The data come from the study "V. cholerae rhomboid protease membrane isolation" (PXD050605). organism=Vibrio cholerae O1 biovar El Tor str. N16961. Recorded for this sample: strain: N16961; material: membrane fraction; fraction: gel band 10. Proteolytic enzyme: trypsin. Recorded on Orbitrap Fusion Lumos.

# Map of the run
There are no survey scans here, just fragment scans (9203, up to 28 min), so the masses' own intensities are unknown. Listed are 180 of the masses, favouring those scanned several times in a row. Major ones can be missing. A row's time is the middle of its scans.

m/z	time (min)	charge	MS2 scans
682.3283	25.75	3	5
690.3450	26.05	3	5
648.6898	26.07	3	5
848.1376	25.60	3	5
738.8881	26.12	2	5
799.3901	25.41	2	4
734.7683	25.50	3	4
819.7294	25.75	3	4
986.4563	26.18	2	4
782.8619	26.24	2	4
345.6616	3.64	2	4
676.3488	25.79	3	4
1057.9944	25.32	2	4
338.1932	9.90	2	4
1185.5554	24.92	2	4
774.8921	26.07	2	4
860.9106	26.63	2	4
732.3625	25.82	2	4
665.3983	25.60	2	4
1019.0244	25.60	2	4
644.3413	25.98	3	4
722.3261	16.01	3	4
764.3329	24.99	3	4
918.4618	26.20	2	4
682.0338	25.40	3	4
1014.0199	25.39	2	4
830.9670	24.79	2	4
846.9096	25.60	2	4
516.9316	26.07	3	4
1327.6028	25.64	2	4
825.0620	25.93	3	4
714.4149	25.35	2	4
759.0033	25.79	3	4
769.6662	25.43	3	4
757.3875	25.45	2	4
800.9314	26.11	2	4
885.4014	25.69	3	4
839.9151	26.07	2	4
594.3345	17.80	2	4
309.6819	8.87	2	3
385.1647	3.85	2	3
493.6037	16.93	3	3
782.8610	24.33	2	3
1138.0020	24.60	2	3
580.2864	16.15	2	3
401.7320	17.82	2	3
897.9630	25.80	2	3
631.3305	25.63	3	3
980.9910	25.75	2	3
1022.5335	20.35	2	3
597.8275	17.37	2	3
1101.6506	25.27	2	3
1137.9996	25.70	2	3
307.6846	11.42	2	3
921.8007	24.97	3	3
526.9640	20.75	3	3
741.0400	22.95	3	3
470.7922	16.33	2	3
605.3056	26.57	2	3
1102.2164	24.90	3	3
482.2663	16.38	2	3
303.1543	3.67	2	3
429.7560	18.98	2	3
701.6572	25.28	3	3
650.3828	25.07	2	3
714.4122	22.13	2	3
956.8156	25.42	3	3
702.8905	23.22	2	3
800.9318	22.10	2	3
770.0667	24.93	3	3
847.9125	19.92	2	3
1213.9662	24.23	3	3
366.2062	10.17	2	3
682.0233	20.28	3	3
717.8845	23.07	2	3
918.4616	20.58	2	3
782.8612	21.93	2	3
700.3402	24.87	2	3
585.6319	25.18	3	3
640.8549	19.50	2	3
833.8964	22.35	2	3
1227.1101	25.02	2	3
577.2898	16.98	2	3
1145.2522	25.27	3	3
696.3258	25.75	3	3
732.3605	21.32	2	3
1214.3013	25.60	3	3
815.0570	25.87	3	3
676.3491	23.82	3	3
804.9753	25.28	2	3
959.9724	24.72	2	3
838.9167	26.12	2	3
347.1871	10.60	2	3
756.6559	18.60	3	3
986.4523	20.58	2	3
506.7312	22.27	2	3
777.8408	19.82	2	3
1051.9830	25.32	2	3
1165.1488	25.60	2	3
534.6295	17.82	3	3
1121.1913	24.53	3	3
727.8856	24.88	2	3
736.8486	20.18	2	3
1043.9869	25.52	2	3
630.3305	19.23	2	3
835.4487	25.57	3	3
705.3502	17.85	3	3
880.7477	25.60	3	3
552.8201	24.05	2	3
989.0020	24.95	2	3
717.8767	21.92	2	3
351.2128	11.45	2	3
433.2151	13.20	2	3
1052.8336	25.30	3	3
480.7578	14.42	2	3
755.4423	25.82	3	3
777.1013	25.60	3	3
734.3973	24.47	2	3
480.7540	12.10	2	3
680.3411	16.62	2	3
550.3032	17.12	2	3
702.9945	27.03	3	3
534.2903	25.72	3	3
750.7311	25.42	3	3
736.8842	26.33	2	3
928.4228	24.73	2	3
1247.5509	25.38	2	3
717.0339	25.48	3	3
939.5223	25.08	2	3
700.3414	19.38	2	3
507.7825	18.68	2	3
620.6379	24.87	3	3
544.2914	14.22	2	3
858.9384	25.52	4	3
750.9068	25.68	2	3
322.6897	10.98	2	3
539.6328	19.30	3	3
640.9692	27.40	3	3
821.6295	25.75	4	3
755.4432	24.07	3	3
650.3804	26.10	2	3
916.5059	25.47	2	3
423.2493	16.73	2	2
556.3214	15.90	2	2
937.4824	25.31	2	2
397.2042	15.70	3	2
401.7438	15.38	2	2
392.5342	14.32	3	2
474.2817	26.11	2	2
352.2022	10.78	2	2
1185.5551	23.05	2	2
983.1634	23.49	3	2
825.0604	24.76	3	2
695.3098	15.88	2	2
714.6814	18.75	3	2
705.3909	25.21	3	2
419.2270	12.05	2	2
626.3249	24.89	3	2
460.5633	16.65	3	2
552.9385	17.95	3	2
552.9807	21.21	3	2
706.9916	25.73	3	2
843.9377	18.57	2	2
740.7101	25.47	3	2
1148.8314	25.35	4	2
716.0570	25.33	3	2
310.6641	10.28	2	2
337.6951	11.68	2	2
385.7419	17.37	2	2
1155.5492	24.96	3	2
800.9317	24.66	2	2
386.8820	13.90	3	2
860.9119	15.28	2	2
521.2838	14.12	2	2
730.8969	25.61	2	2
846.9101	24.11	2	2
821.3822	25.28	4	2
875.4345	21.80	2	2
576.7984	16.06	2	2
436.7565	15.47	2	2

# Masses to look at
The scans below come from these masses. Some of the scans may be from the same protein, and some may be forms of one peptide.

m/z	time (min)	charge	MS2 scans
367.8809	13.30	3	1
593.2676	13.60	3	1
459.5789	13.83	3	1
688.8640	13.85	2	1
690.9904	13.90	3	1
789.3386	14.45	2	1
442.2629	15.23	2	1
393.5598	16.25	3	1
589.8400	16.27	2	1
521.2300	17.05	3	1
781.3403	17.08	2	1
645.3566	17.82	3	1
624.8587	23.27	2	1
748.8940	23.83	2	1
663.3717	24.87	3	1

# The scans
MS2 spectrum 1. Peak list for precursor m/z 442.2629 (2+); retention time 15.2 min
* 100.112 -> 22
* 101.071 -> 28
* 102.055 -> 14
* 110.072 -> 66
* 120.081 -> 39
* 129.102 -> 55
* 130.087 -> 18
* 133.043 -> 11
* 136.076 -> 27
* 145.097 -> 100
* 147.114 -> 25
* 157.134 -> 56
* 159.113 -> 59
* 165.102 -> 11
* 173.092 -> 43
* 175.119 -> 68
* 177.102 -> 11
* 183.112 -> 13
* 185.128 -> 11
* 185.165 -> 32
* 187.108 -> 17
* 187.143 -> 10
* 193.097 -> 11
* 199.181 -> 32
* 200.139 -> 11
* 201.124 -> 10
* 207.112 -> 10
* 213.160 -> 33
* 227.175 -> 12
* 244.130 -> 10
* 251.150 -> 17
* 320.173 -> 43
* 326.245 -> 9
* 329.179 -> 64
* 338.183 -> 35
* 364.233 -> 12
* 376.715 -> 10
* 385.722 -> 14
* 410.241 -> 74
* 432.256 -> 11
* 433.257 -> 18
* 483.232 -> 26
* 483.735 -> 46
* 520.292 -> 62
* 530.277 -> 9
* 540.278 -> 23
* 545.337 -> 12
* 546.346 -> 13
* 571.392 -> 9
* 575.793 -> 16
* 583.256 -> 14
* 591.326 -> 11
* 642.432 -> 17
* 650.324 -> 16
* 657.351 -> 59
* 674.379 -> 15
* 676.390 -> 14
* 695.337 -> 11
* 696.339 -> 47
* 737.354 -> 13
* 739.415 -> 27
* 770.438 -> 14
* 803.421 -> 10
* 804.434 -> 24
Matched peaks: 175.119 = y1 +R, 520.292 = y4 +TML, 657.351 = y5 +H, 329.179 = y5^2, 770.438 = y6 +L, 385.722 = y6^2, 227.175 = b2 +IL, 364.233 = b3 +H, 320.173 = y5-H2O^2, 376.715 = y6-H2O^2, 199.181 = a2, 433.257 = prec-H2O^2, 110.072 = immonium H
Peptide matches:
#1 ILHTMLR	good, 95%
Protein: Probable lactoylglutathione lyase (gloA, Q9KT93)

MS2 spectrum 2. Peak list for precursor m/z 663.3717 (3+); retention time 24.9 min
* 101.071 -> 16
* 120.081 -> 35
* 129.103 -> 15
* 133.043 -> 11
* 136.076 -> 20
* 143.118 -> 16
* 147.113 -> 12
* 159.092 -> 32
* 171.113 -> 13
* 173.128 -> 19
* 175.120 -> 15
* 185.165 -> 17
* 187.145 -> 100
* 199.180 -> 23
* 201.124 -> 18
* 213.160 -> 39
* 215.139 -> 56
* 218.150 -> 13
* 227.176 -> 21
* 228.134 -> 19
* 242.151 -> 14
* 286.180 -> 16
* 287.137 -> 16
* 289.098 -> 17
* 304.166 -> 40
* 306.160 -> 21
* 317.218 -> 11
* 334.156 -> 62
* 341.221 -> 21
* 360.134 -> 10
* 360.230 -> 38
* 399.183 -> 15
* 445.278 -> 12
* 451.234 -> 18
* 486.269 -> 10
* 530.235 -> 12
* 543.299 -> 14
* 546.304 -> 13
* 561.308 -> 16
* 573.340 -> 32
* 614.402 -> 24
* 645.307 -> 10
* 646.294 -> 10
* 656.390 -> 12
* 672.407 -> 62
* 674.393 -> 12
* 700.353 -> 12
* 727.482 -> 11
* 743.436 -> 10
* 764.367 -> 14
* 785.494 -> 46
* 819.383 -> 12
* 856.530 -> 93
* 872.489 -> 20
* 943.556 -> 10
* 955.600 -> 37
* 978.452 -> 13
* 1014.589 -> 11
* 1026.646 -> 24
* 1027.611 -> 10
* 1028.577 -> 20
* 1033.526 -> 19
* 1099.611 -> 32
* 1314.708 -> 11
Matched peaks: 147.113 = y1 +K, 218.150 = y2 +A, 317.218 = y3 +V, 445.278 = y4 +Q, 573.340 = y5 +Q, 672.407 = y6 +V, 785.494 = y7 +L, 856.530 = y8 +A, 955.600 = y9 +V, 1026.646 = y10 +A, 1314.708 = y12 +C[Carbamidomethyl]Q, 215.139 = b2 +TI, 286.180 = b3 +A, 561.308 = b6 +FAG, 674.393 = b7 +I, 1033.526 = b10 +C[Carbamidomethyl]QA, 129.103 = y1-H2O, 201.124 = y2-NH3, 486.269 = b5-H2O, 543.299 = b6-H2O, 656.390 = b7-H2O, 187.145 = a2, 143.118 = internal-GI-CO, 171.113 = internal-GI, 185.165 = internal-LV-CO, 213.160 = internal-LV, 228.134 = internal-VQ, 242.151 = internal-AGI, 289.098 = internal-C[Carbamidomethyl]Q, 341.221 = internal-LVQ, 360.134 = internal-C[Carbamidomethyl]QA, 101.071 = immonium Q, 120.081 = immonium F, 133.043 = immonium C(cam)
Peptide matches:
#1 TIAFAGIC[Carbamidomethyl]QAVALVQQVAK	firm, 99%
Protein: High frequency lysogenization protein HflD homolog (hflD, Q9KSX9)

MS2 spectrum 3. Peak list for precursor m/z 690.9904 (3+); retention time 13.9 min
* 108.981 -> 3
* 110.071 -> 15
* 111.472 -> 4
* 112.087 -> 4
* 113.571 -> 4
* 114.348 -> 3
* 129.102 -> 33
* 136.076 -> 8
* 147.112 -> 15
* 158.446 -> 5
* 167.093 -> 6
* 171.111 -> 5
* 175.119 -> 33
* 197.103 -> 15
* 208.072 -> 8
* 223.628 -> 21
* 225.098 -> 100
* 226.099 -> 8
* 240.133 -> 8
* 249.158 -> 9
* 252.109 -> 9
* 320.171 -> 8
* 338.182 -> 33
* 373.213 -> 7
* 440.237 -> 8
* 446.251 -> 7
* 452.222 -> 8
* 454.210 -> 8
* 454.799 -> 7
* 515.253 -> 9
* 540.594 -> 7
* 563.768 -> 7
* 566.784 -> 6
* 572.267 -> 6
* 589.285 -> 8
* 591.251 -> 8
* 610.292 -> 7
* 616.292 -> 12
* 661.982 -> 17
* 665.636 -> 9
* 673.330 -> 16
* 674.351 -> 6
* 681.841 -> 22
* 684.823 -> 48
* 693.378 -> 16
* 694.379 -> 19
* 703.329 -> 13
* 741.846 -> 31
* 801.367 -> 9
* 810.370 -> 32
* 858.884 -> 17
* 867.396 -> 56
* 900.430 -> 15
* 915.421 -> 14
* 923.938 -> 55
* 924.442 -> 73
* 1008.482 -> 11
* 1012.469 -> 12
Matched peaks: 175.119 = y1 +R, 446.251 = y3 +RD, 223.628 = y3^2, 515.253 = y8^2, 572.267 = y9^2 +N, 684.823 = y11^2 +PQ, 741.846 = y12^2 +N, 810.370 = y13^2 +H, 867.396 = y14^2 +N, 923.938 = y15^2 +L, 616.292 = y15^3, 661.982 = y16^3 +H, 225.098 = b2 +SH, 338.182 = b3 +L, 452.222 = b4 +N, 589.285 = b5 +H, 703.329 = b6 +N, 801.367 = y6-NH3, 1012.469 = y8-NH3, 858.884 = y14-NH3^2, 320.171 = b3-H2O, 197.103 = a2, 252.109 = internal-NH, 110.071 = immonium H, 112.087 = immonium R-NH3, 924.442 = y15^2 13C
Peptide matches:
#1 SHLNHNPQNPNWADRDR	firm, 99%
Protein: Transketolase 1 (tkt1, Q9KUP2) (or a close relative)

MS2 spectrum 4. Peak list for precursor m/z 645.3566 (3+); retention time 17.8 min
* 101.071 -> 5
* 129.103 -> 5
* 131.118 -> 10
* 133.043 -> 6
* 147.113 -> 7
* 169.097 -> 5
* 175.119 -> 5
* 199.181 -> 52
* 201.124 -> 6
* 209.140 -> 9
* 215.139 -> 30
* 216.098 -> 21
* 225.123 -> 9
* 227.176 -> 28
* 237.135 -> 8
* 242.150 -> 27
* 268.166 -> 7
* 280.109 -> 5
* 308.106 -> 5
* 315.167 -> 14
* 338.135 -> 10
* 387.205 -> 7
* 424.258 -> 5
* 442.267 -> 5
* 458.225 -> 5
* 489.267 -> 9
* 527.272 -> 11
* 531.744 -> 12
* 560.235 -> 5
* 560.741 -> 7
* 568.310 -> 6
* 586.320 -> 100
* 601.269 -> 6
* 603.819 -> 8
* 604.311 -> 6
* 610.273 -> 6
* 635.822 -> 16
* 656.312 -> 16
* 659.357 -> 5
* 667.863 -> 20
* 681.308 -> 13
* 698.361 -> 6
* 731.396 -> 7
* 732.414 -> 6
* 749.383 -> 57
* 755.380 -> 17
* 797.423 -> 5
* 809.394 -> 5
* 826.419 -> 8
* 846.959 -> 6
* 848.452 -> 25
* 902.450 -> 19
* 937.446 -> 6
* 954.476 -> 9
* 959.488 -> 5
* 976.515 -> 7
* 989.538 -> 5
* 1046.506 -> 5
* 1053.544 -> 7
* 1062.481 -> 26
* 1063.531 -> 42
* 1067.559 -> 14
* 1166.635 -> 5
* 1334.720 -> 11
Matched peaks: 147.113 = y1 +K, 698.361 = y6, 826.419 = y7 +Q, 954.476 = y8 +Q, 1067.559 = y9 +L, 1166.635 = y10 +V, 1334.720 = y12 +PA, 667.863 = y12^2, 797.423 = y15^2 +TGT, 846.959 = y16^2 +V, 242.150 = b2 +IQ, 442.267 = b4 +VT, 129.103 = y1-H2O, 809.394 = y7-NH3, 937.446 = y8-NH3, 659.357 = y12-NH3^2, 225.123 = b2-NH3, 424.258 = b4-H2O, 101.071 = immonium Q
Peptide matches:
#1 IQVTGTPAVLQQTANQHK	firm, 99%
Protein: High frequency lysogenization protein HflD homolog (hflD, Q9KSX9)
Looks chimeric with: LIC[Carbamidomethyl]FVESAGHR [z=2] - 175.119 = y1, 227.176 = b2, 387.205 = b3, 527.272 = y5, 656.312 = y6, 755.380 = y7, 902.450 = y8, 1062.481 = y9

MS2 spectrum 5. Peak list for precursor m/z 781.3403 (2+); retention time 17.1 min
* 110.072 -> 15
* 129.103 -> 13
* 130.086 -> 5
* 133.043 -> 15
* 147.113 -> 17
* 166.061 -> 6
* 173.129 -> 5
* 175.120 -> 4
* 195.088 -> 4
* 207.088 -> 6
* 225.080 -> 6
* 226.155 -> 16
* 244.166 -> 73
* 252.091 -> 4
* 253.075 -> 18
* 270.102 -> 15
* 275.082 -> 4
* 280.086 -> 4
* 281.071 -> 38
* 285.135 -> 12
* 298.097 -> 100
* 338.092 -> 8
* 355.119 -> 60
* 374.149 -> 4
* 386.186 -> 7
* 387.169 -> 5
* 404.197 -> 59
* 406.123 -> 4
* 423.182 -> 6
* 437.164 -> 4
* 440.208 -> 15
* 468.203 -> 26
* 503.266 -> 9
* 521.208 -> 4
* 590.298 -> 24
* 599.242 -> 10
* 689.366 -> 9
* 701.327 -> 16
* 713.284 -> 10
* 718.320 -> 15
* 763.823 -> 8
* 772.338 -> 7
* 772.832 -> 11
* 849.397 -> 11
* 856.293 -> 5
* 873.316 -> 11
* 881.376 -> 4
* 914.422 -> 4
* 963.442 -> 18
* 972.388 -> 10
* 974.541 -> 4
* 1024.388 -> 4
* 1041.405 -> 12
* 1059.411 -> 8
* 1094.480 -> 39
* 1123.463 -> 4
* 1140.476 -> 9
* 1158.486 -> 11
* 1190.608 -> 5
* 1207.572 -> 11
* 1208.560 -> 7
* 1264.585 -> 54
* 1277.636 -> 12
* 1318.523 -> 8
Matched peaks: 147.113 = y1 +K, 244.166 = y2 +P, 404.197 = y3 +C[Carbamidomethyl], 503.266 = y4 +V, 590.298 = y5 +S, 689.366 = y6 +V, 849.397 = y7 +C[Carbamidomethyl], 963.442 = y8 +N, 1094.480 = y9 +M, 1207.572 = y10 +I, 1264.585 = y11 +G, 701.327 = y12^2 +H, 298.097 = b2 +C[Carbamidomethyl]H, 355.119 = b3 +G, 468.203 = b4 +I, 599.242 = b5 +M, 713.284 = b6 +N, 873.316 = b7 +C[Carbamidomethyl], 437.164 = b7^2, 972.388 = b8 +V, 1059.411 = b9 +S, 1158.486 = b10 +V, 1318.523 = b11 +C[Carbamidomethyl], 129.103 = y1-H2O, 130.086 = y1-NH3, 226.155 = y2-H2O, 386.186 = y3-H2O, 387.169 = y3-NH3, 280.086 = b2-H2O, 856.293 = b7-NH3, 1041.405 = b9-H2O, 521.208 = b9-H2O^2, 1140.476 = b10-H2O, 133.043 = a1, 270.102 = a2, 440.208 = a4, 772.338 = prec-H2O^2, 772.832 = prec-NH3^2, 195.088 = internal-HG, 275.082 = internal-NC[Carbamidomethyl], 374.149 = internal-NC[Carbamidomethyl]V, 406.123 = internal-MNC[Carbamidomethyl], 110.072 = immonium H
Peptide matches:
#1 C[Carbamidomethyl]HGIMNC[Carbamidomethyl]VSVC[Carbamidomethyl]PK	firm, 99%
Protein: Succinate dehydrogenase iron-sulfur subunit (VC_2088, Q9KQB2)

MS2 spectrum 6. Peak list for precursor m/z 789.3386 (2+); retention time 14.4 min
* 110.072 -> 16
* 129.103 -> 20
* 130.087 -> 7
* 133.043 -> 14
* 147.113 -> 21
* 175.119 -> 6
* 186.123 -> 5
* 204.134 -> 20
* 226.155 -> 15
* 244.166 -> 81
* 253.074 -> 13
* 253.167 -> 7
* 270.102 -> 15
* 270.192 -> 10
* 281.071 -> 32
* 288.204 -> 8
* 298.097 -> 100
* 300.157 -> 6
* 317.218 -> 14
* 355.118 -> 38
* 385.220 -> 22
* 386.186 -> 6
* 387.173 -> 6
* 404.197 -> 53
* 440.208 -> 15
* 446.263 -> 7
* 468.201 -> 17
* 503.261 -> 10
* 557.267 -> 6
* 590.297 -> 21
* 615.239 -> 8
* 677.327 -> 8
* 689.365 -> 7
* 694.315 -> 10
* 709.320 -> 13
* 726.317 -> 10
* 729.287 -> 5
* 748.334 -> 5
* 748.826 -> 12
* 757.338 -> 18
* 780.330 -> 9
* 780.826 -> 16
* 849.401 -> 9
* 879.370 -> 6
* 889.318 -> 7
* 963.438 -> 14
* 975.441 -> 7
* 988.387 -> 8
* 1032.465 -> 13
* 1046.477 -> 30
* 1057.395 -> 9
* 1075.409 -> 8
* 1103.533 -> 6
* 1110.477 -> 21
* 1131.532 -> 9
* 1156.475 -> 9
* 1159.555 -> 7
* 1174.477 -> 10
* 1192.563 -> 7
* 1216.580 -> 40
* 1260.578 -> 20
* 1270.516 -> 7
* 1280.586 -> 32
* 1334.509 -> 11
Compared with scan 5, this peptide measures about 16.00 Da heavier. Shared peaks include that scan's y1, y2, y3, y4, y5, y6, y7 and y8. Moved by the same mass: that scan's b5 to 615.239, b6 to 729.287, b7 to 889.318, b8 to 988.387, b9 to 1075.409.
Matched peaks: 147.113 = y1 +K, 244.166 = y2 +P, 404.197 = y3 +C[Carbamidomethyl], 503.261 = y4 +V, 590.297 = y5 +S, 689.365 = y6 +V, 849.401 = y7 +C[Carbamidomethyl], 963.438 = y8 +N, 1110.477 = y9 +M[Oxidation], 1280.586 = y11 +GI, 709.320 = y12^2 +H, 298.097 = b2 +C[Carbamidomethyl]H, 355.118 = b3 +G, 468.201 = b4 +I, 615.239 = b5 +M[Oxidation], 729.287 = b6 +N, 889.318 = b7 +C[Carbamidomethyl], 988.387 = b8 +V, 1075.409 = b9 +S, 1174.477 = b10 +V, 1334.509 = b11 +C[Carbamidomethyl], 129.103 = y1-H2O, 130.087 = y1-NH3, 226.155 = y2-H2O, 386.186 = y3-H2O, 387.173 = y3-NH3, 1046.477 = y9-CH4SO, 1159.555 = y10-CH4SO, 1216.580 = y11-CH4SO, 677.327 = y12-CH4SO^2, 1057.395 = b9-H2O, 1156.475 = b10-H2O, 1270.516 = b11-CH4SO, 133.043 = a1, 270.102 = a2, 440.208 = a4, 757.338 = prec-CH4SO^2, 780.330 = prec-H2O^2, 780.826 = prec-NH3^2, 110.072 = immonium H
Peptide matches:
#1 C[Carbamidomethyl]HGIM[Oxidation]NC[Carbamidomethyl]VSVC[Carbamidomethyl]PK	firm, 99%
Protein: Succinate dehydrogenase iron-sulfur subunit (VC_2088, Q9KQB2)

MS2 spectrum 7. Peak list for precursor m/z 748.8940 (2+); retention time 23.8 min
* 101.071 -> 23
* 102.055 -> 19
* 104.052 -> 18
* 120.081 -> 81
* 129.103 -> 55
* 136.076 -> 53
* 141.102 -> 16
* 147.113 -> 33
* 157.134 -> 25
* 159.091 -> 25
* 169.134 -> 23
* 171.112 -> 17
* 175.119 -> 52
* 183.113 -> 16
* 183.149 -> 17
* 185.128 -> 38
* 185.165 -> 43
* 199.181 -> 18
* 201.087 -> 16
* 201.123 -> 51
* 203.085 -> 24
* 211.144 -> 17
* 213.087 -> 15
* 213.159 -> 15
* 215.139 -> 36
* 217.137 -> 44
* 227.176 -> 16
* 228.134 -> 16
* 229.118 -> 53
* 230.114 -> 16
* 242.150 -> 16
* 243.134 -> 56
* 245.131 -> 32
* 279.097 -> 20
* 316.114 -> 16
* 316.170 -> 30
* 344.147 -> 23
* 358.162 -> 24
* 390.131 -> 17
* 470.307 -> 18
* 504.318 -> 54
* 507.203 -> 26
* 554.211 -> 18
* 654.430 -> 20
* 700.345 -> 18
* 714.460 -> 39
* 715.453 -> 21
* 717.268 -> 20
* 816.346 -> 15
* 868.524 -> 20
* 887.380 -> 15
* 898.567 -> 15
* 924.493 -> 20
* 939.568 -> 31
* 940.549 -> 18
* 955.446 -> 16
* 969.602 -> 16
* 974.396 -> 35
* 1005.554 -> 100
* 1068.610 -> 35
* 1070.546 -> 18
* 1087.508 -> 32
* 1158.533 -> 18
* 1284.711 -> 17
Matched peaks: 147.113 = y1 +K, 1070.546 = y9, 185.128 = b2 +IA, 129.103 = y1-H2O, 157.134 = a2, 102.055 = immonium E, 120.081 = immonium F, 136.076 = immonium Y, 159.091 = immonium W
Peptide matches:
#1 IAIEAGIADFWYK	good, 90%
Protein: Transketolase 1 (tkt1, Q9KUP2) (or a close relative)

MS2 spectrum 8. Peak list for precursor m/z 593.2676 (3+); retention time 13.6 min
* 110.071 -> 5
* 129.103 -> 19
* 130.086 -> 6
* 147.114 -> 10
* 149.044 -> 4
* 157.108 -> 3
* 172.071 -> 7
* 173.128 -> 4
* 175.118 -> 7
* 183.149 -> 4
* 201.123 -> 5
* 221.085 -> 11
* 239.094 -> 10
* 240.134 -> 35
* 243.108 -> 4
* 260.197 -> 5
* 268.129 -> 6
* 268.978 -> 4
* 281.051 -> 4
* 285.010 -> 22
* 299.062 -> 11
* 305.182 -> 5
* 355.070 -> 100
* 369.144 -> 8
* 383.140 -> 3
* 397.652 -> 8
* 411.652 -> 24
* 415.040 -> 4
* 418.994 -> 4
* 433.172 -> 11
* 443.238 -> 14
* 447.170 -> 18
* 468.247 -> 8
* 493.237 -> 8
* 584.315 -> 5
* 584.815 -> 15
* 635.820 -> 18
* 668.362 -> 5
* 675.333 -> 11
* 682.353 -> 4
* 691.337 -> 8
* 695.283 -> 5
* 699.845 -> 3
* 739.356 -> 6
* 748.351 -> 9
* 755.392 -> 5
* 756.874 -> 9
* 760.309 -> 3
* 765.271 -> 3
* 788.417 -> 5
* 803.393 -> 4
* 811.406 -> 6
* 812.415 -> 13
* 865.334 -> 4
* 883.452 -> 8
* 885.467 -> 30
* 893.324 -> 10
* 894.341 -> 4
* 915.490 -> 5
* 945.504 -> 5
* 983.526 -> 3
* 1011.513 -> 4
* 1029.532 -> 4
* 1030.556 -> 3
Matched peaks: 147.114 = y1 +K, 260.197 = y2 +I, 675.333 = y6, 788.417 = y7 +L, 885.467 = y8 +P, 443.238 = y8^2, 765.271 = b7, 383.140 = b7^2, 411.652 = b8^2 +G, 893.324 = b9 +A, 447.170 = b9^2, 695.283 = b14^2, 129.103 = y1-H2O, 130.086 = y1-NH3, 865.334 = a9, 110.071 = immonium H
Peptide matches:
#1 AGSHDC[Carbamidomethyl]HGAPLGNDEIK	firm, 99%
Protein: Transketolase 1 (tkt1, Q9KUP2) (or a close relative)

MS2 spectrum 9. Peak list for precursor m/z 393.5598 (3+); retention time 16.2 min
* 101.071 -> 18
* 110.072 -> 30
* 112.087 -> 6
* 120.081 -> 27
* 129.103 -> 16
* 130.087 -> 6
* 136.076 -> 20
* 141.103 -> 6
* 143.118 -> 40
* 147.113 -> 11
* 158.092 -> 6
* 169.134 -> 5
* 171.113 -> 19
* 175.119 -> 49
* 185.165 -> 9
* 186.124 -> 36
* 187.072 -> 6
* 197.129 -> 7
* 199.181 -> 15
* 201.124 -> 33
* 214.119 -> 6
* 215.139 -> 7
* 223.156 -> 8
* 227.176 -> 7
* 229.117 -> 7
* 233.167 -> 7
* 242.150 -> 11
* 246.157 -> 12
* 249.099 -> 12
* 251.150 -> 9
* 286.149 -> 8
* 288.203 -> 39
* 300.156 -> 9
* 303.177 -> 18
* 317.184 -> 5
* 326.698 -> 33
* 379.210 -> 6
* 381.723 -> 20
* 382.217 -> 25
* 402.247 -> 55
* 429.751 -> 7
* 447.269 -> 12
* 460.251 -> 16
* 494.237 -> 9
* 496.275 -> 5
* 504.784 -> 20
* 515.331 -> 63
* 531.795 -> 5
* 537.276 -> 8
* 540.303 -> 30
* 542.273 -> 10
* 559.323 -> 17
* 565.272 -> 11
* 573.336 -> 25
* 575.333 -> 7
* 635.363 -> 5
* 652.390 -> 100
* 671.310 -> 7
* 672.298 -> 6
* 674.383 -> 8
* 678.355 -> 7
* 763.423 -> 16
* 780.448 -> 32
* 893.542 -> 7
Matched peaks: 175.119 = y1 +R, 303.177 = y2 +Q, 402.247 = y3 +V, 515.331 = y4 +I, 652.390 = y5 +H, 326.698 = y5^2, 780.448 = y6 +Q, 447.269 = y7^2 +L, 504.784 = y8^2 +D, 540.303 = y9^2 +A, 171.113 = b2 +VA, 158.092 = y1-NH3, 286.149 = y2-NH3, 635.363 = y5-NH3, 763.423 = y6-NH3, 382.217 = y6-NH3^2, 496.275 = y8-NH3^2, 531.795 = y9-NH3^2, 429.751 = b8-H2O^2, 143.118 = a2, 187.072 = internal-AD, 201.124 = internal-DL-CO, 223.156 = internal-HI-CO, 229.117 = internal-DL, 242.150 = internal-LQ, 251.150 = internal-HI, 300.156 = internal-ADL, 379.210 = internal-LQH, 494.237 = internal-DLQH, 101.071 = immonium Q, 110.072 = immonium H, 112.087 = immonium R-NH3
Peptide matches:
#1 VADLQHIVQR	firm, 99%
Protein: Holliday junction branch migration complex subunit RuvB (ruvB, Q9KR02)

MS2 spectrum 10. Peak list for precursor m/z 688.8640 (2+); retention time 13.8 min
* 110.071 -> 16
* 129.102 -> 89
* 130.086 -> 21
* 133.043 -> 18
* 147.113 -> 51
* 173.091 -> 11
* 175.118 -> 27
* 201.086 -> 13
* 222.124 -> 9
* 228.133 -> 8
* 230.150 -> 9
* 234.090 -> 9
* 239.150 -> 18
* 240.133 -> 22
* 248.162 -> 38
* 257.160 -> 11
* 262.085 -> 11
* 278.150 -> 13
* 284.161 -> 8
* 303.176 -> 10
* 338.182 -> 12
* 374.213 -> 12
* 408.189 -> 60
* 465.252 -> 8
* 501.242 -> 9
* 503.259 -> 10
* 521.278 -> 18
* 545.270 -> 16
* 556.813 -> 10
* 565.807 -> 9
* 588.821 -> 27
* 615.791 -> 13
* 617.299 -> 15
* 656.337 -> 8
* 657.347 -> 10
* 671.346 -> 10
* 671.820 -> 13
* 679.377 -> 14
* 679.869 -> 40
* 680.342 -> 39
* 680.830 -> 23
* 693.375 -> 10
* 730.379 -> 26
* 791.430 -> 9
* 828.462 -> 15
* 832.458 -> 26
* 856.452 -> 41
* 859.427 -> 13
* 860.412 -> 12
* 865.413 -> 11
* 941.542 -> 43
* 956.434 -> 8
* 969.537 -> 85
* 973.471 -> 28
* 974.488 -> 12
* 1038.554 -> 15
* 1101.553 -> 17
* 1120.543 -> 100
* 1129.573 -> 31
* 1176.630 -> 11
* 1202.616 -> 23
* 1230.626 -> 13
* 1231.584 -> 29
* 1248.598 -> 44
Matched peaks: 147.113 = y1 +K, 248.162 = y2 +T, 408.189 = y3 +C[Carbamidomethyl], 521.278 = y4 +I, 832.458 = y7 +PTL, 1176.630 = y10 +TSR, 588.821 = y10^2, 201.086 = b2 +AE, 545.270 = b5 +TSR, 856.452 = b8 +PTL, 969.537 = b9 +I, 1129.573 = b10 +C[Carbamidomethyl], 1230.626 = b11 +T, 129.102 = y1-H2O, 130.086 = y1-NH3, 230.150 = y2-H2O, 503.259 = y4-H2O, 173.091 = a2, 828.462 = a8, 941.542 = a9, 1202.616 = a11, 679.869 = prec-H2O^2, 680.342 = prec-NH3^2, 133.043 = immonium C(cam)
Peptide matches:
#1 AETSRPTLIC[Carbamidomethyl]TK	firm, 99%
Protein: Transketolase 1 (tkt1, Q9KUP2) (or a close relative)

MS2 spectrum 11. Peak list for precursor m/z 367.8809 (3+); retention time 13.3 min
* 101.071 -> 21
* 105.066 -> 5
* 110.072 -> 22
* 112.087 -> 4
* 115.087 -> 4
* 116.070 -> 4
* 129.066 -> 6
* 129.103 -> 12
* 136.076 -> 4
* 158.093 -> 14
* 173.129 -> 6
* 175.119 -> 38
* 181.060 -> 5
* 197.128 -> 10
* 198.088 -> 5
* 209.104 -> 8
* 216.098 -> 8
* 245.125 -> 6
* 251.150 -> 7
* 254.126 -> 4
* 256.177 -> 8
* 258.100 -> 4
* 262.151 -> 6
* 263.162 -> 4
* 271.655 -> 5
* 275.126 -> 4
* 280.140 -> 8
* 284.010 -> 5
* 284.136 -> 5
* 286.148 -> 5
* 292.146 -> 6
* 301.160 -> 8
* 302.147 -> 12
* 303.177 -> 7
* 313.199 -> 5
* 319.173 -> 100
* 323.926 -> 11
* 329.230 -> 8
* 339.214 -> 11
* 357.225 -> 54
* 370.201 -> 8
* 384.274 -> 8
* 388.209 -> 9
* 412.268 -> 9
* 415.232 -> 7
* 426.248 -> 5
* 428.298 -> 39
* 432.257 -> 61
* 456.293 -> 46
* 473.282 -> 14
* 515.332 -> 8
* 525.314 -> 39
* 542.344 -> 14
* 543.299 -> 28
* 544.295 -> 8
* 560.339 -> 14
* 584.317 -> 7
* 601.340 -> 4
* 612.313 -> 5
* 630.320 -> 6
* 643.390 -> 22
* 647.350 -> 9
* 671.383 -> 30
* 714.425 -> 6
Matched peaks: 175.119 = y1 +R, 303.177 = y2 +Q, 473.282 = y4 +GL, 601.340 = y5 +Q, 714.425 = y6 +L, 426.248 = y7^2 +H, 251.150 = b2 +LH, 388.209 = b3 +H, 158.093 = y1-NH3, 286.148 = y2-NH3, 584.317 = y5-NH3, 370.201 = b3-H2O, 101.071 = immonium Q, 110.072 = immonium H, 112.087 = immonium R-NH3
Peptide matches:
#1 LHHLQGLQR	firm, 99%
Protein: Histidine kinase/HSP90-like ATPase domain-containing protein (VC_A0851, Q9KL95)
Looks chimeric with: RVTVSQLGSR [z=3] - 256.177 = b2, 262.151 = y2, 319.173 = y3, 357.225 = b3, 432.257 = y4, 456.293 = b4, 647.350 = y6, 671.383 = b6

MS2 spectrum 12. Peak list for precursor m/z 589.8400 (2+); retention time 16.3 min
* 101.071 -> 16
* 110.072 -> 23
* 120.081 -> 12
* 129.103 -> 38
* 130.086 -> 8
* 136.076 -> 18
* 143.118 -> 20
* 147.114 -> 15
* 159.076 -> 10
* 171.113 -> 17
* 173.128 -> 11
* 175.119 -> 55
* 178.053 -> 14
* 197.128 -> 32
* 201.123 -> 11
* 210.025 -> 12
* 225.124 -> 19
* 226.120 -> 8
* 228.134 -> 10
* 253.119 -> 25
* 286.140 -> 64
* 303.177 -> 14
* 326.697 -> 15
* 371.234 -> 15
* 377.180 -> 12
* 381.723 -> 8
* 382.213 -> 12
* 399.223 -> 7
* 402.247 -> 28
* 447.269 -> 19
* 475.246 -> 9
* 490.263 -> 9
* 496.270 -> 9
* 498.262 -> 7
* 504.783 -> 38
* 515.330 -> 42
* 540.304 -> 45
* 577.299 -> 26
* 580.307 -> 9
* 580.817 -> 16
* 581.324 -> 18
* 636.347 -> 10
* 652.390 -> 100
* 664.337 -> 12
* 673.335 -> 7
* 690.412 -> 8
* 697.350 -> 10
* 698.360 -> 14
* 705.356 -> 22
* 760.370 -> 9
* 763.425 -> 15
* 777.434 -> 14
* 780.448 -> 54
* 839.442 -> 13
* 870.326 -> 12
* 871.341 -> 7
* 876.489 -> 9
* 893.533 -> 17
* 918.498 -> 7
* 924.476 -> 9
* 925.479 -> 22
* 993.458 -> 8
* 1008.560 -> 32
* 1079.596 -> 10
The same neutral mass as scan 9, in a different charge state and at about the same time. Shared peaks include scan 9's y3, y4, y5, y5^2, y6, y7^2, y8^2 and y9^2.
Matched peaks: 175.119 = y1 +R, 303.177 = y2 +Q, 402.247 = y3 +V, 515.330 = y4 +I, 652.390 = y5 +H, 326.697 = y5^2, 780.448 = y6 +Q, 893.533 = y7 +L, 447.269 = y7^2, 1008.560 = y8 +D, 504.783 = y8^2, 1079.596 = y9 +A, 540.304 = y9^2, 171.113 = b2 +VA, 286.140 = b3 +D, 399.223 = b4 +L, 664.337 = b6 +QH, 876.489 = b8 +IV, 763.425 = y6-NH3, 382.213 = y6-NH3^2, 496.270 = y8-NH3^2, 143.118 = a2, 636.347 = a6, 581.324 = prec-NH3^2, 228.134 = internal-VQ, 101.071 = immonium Q, 110.072 = immonium H
Peptide matches:
#1 VADLQHIVQR	good, 90%
Protein: Holliday junction branch migration complex subunit RuvB (ruvB, Q9KR02)

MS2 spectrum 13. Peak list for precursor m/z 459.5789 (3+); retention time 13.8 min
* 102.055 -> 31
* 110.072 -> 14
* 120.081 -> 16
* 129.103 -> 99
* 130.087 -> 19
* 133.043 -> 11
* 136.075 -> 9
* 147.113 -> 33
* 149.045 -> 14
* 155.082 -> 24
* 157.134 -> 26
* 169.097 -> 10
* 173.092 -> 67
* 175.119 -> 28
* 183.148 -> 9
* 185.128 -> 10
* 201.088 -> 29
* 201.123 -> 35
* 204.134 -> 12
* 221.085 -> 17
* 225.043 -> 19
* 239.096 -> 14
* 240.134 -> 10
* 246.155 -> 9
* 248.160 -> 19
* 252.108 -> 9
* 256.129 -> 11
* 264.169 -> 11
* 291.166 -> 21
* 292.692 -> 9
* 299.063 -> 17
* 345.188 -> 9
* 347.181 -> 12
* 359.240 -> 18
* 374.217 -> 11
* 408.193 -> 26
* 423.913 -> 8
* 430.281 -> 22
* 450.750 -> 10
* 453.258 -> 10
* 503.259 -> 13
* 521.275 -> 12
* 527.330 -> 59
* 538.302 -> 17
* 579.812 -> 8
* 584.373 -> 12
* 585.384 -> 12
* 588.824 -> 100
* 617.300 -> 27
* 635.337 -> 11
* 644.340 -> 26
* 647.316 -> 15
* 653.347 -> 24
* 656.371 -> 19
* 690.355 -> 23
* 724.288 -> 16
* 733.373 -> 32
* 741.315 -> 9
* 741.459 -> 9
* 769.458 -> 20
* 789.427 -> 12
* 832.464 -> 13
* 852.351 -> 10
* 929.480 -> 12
Same neutral mass as scan 10, in a different charge state and at about the same time. Shared peaks include scan 10's b2, y1, y2, y3, y4, y7 and y10^2.
Matched peaks: 147.113 = y1 +K, 248.160 = y2 +T, 408.193 = y3 +C[Carbamidomethyl], 521.275 = y4 +I, 832.464 = y7 +PTL, 538.302 = y9^2 +SR, 588.824 = y10^2 +T, 653.347 = y11^2 +E, 201.088 = b2 +AE, 129.103 = y1-H2O, 130.087 = y1-NH3, 644.340 = y11-H2O^2, 173.092 = a2, 345.188 = internal-TSR, 102.055 = immonium E, 133.043 = immonium C(cam)
Peptide matches:
#1 AETSRPTLIC[Carbamidomethyl]TK	firm, 99%
Protein: Transketolase 1 (tkt1, Q9KUP2) (or a close relative)

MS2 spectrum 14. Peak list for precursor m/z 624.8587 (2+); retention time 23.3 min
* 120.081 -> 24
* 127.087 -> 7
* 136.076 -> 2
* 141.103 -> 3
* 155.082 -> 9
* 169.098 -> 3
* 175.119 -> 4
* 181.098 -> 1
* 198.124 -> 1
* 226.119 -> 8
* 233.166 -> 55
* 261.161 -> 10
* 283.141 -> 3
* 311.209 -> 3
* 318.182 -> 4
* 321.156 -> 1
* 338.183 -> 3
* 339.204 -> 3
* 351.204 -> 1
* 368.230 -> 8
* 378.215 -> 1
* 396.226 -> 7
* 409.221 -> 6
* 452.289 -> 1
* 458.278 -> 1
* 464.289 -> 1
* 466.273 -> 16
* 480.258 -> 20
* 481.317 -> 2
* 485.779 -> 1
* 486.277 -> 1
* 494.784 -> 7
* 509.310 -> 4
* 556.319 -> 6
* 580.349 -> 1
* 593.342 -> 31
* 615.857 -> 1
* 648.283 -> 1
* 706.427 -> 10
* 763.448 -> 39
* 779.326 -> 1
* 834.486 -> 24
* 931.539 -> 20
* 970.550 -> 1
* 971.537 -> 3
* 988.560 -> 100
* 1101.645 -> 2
Matched peaks: 175.119 = y1 +R, 338.183 = y2 +Y, 409.221 = y3 +A, 480.258 = y4 +A, 593.342 = y5 +L, 706.427 = y6 +L, 763.448 = y7 +G, 834.486 = y8 +A, 931.539 = y9 +P, 466.273 = y9^2, 988.560 = y10 +G, 494.784 = y10^2, 1101.645 = y11 +I, 261.161 = b2 +FI, 318.182 = b3 +G, 486.277 = b5 +PA, 321.156 = y2-NH3, 971.537 = y10-NH3, 233.166 = a2, 458.278 = a5, 615.857 = prec-H2O^2, 127.087 = internal-GP-CO, 141.103 = internal-PA-CO, 155.082 = internal-GP, 169.098 = internal-PA, 226.119 = internal-GPA, 283.141 = internal-GPAG, 339.204 = internal-IGPA, 452.289 = internal-PAGLL, 120.081 = immonium F, 136.076 = immonium Y
Peptide matches:
#1 FIGPAGLLAAYR	firm, 99%
Protein: Succinate dehydrogenase iron-sulfur subunit (VC_2088, Q9KQB2)

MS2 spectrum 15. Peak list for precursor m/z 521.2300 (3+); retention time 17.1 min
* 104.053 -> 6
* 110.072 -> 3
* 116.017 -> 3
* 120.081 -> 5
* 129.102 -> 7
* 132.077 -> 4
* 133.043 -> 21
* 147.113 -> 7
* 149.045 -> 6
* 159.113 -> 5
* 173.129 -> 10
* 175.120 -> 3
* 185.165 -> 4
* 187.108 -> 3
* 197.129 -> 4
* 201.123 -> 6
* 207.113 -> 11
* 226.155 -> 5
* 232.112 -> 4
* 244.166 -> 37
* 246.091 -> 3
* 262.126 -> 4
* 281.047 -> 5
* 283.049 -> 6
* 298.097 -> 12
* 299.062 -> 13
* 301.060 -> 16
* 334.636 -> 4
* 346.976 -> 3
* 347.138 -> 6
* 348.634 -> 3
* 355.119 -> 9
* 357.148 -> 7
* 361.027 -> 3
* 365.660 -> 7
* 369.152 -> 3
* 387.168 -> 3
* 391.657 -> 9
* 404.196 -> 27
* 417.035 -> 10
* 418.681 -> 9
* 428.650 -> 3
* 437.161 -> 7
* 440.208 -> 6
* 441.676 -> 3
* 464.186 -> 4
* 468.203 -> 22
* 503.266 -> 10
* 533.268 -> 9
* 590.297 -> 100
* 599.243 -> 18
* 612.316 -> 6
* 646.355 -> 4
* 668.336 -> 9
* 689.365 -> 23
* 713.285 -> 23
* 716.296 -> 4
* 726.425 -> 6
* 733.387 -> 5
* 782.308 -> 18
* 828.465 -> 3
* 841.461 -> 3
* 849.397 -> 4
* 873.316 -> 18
Same neutral mass as scan 5, in a different charge state and at about the same time. Shared peaks include that scan's b7^2, y1, y2, y3, y4, y5, y6 and y7.
Matched peaks: 147.113 = y1 +K, 244.166 = y2 +P, 404.196 = y3 +C[Carbamidomethyl], 503.266 = y4 +V, 590.297 = y5 +S, 689.365 = y6 +V, 849.397 = y7 +C[Carbamidomethyl], 298.097 = b2 +C[Carbamidomethyl]H, 355.119 = b3 +G, 468.203 = b4 +I, 599.243 = b5 +M, 713.285 = b6 +N, 357.148 = b6^2, 873.316 = b7 +C[Carbamidomethyl], 437.161 = b7^2, 129.102 = y1-H2O, 226.155 = y2-H2O, 387.168 = y3-NH3, 348.634 = b6-NH3^2, 428.650 = b7-NH3^2, 133.043 = a1, 440.208 = a4, 159.113 = internal-VS-CO, 187.108 = internal-VS, 246.091 = internal-MN, 347.138 = internal-C[Carbamidomethyl]VS, 104.053 = immonium M, 110.072 = immonium H
Peptide matches:
#1 C[Carbamidomethyl]HGIMNC[Carbamidomethyl]VSVC[Carbamidomethyl]PK	firm, 99%
Protein: Succinate dehydrogenase iron-sulfur subunit (VC_2088, Q9KQB2)

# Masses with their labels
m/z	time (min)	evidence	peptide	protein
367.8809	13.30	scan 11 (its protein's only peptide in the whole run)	LHHLQGLQR	Histidine kinase/HSP90-like ATPase domain-containing protein (Q9KL95) (rests on one peptide)
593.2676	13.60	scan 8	AGSHDC[Carbamidomethyl]HGAPLGNDEIK	tkt1 (or a close relative)
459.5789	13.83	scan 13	AETSRPTLIC[Carbamidomethyl]TK	tkt1 (or a close relative)
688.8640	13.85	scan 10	AETSRPTLIC[Carbamidomethyl]TK	tkt1 (or a close relative)
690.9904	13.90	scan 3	SHLNHNPQNPNWADRDR	tkt1 (or a close relative)
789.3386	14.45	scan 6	C[Carbamidomethyl]HGIM[Oxidation]NC[Carbamidomethyl]VSVC[Carbamidomethyl]PK	Succinate dehydrogenase iron-sulfur subunit (Q9KQB2)
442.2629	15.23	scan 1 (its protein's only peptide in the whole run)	ILHTMLR	gloA (rests on one peptide)
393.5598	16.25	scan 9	VADLQHIVQR	ruvB
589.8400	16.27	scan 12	VADLQHIVQR	ruvB
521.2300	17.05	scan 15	C[Carbamidomethyl]HGIMNC[Carbamidomethyl]VSVC[Carbamidomethyl]PK	Succinate dehydrogenase iron-sulfur subunit (Q9KQB2)
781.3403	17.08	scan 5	C[Carbamidomethyl]HGIMNC[Carbamidomethyl]VSVC[Carbamidomethyl]PK	Succinate dehydrogenase iron-sulfur subunit (Q9KQB2)
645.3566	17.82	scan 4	IQVTGTPAVLQQTANQHK	hflD
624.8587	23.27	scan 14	FIGPAGLLAAYR	Succinate dehydrogenase iron-sulfur subunit (Q9KQB2)
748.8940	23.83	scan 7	IAIEAGIADFWYK	tkt1 (or a close relative)
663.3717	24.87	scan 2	TIAFAGIC[Carbamidomethyl]QAVALVQQVAK	hflD

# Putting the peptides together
- Scans 2 and 4: 2 peptides of High frequency lysogenization protein HflD homolog (hflD, Q9KSX9). These scans cover residues 9-27 and 145-162 of its 205 residues.
- Scans 3, 7, 8, 10 and 13: 4 peptides of Transketolase 1 (tkt1, Q9KUP2). These scans cover residues 43-59, 233-244, 255-271 and 610-622 of its 665 residues. Each could also come from a close relative.
- Scans 5, 6, 14 and 15: 2 peptides of Succinate dehydrogenase iron-sulfur subunit (VC_2088, Q9KQB2). These scans cover residues 167-178 and 204-216 of its 236 residues.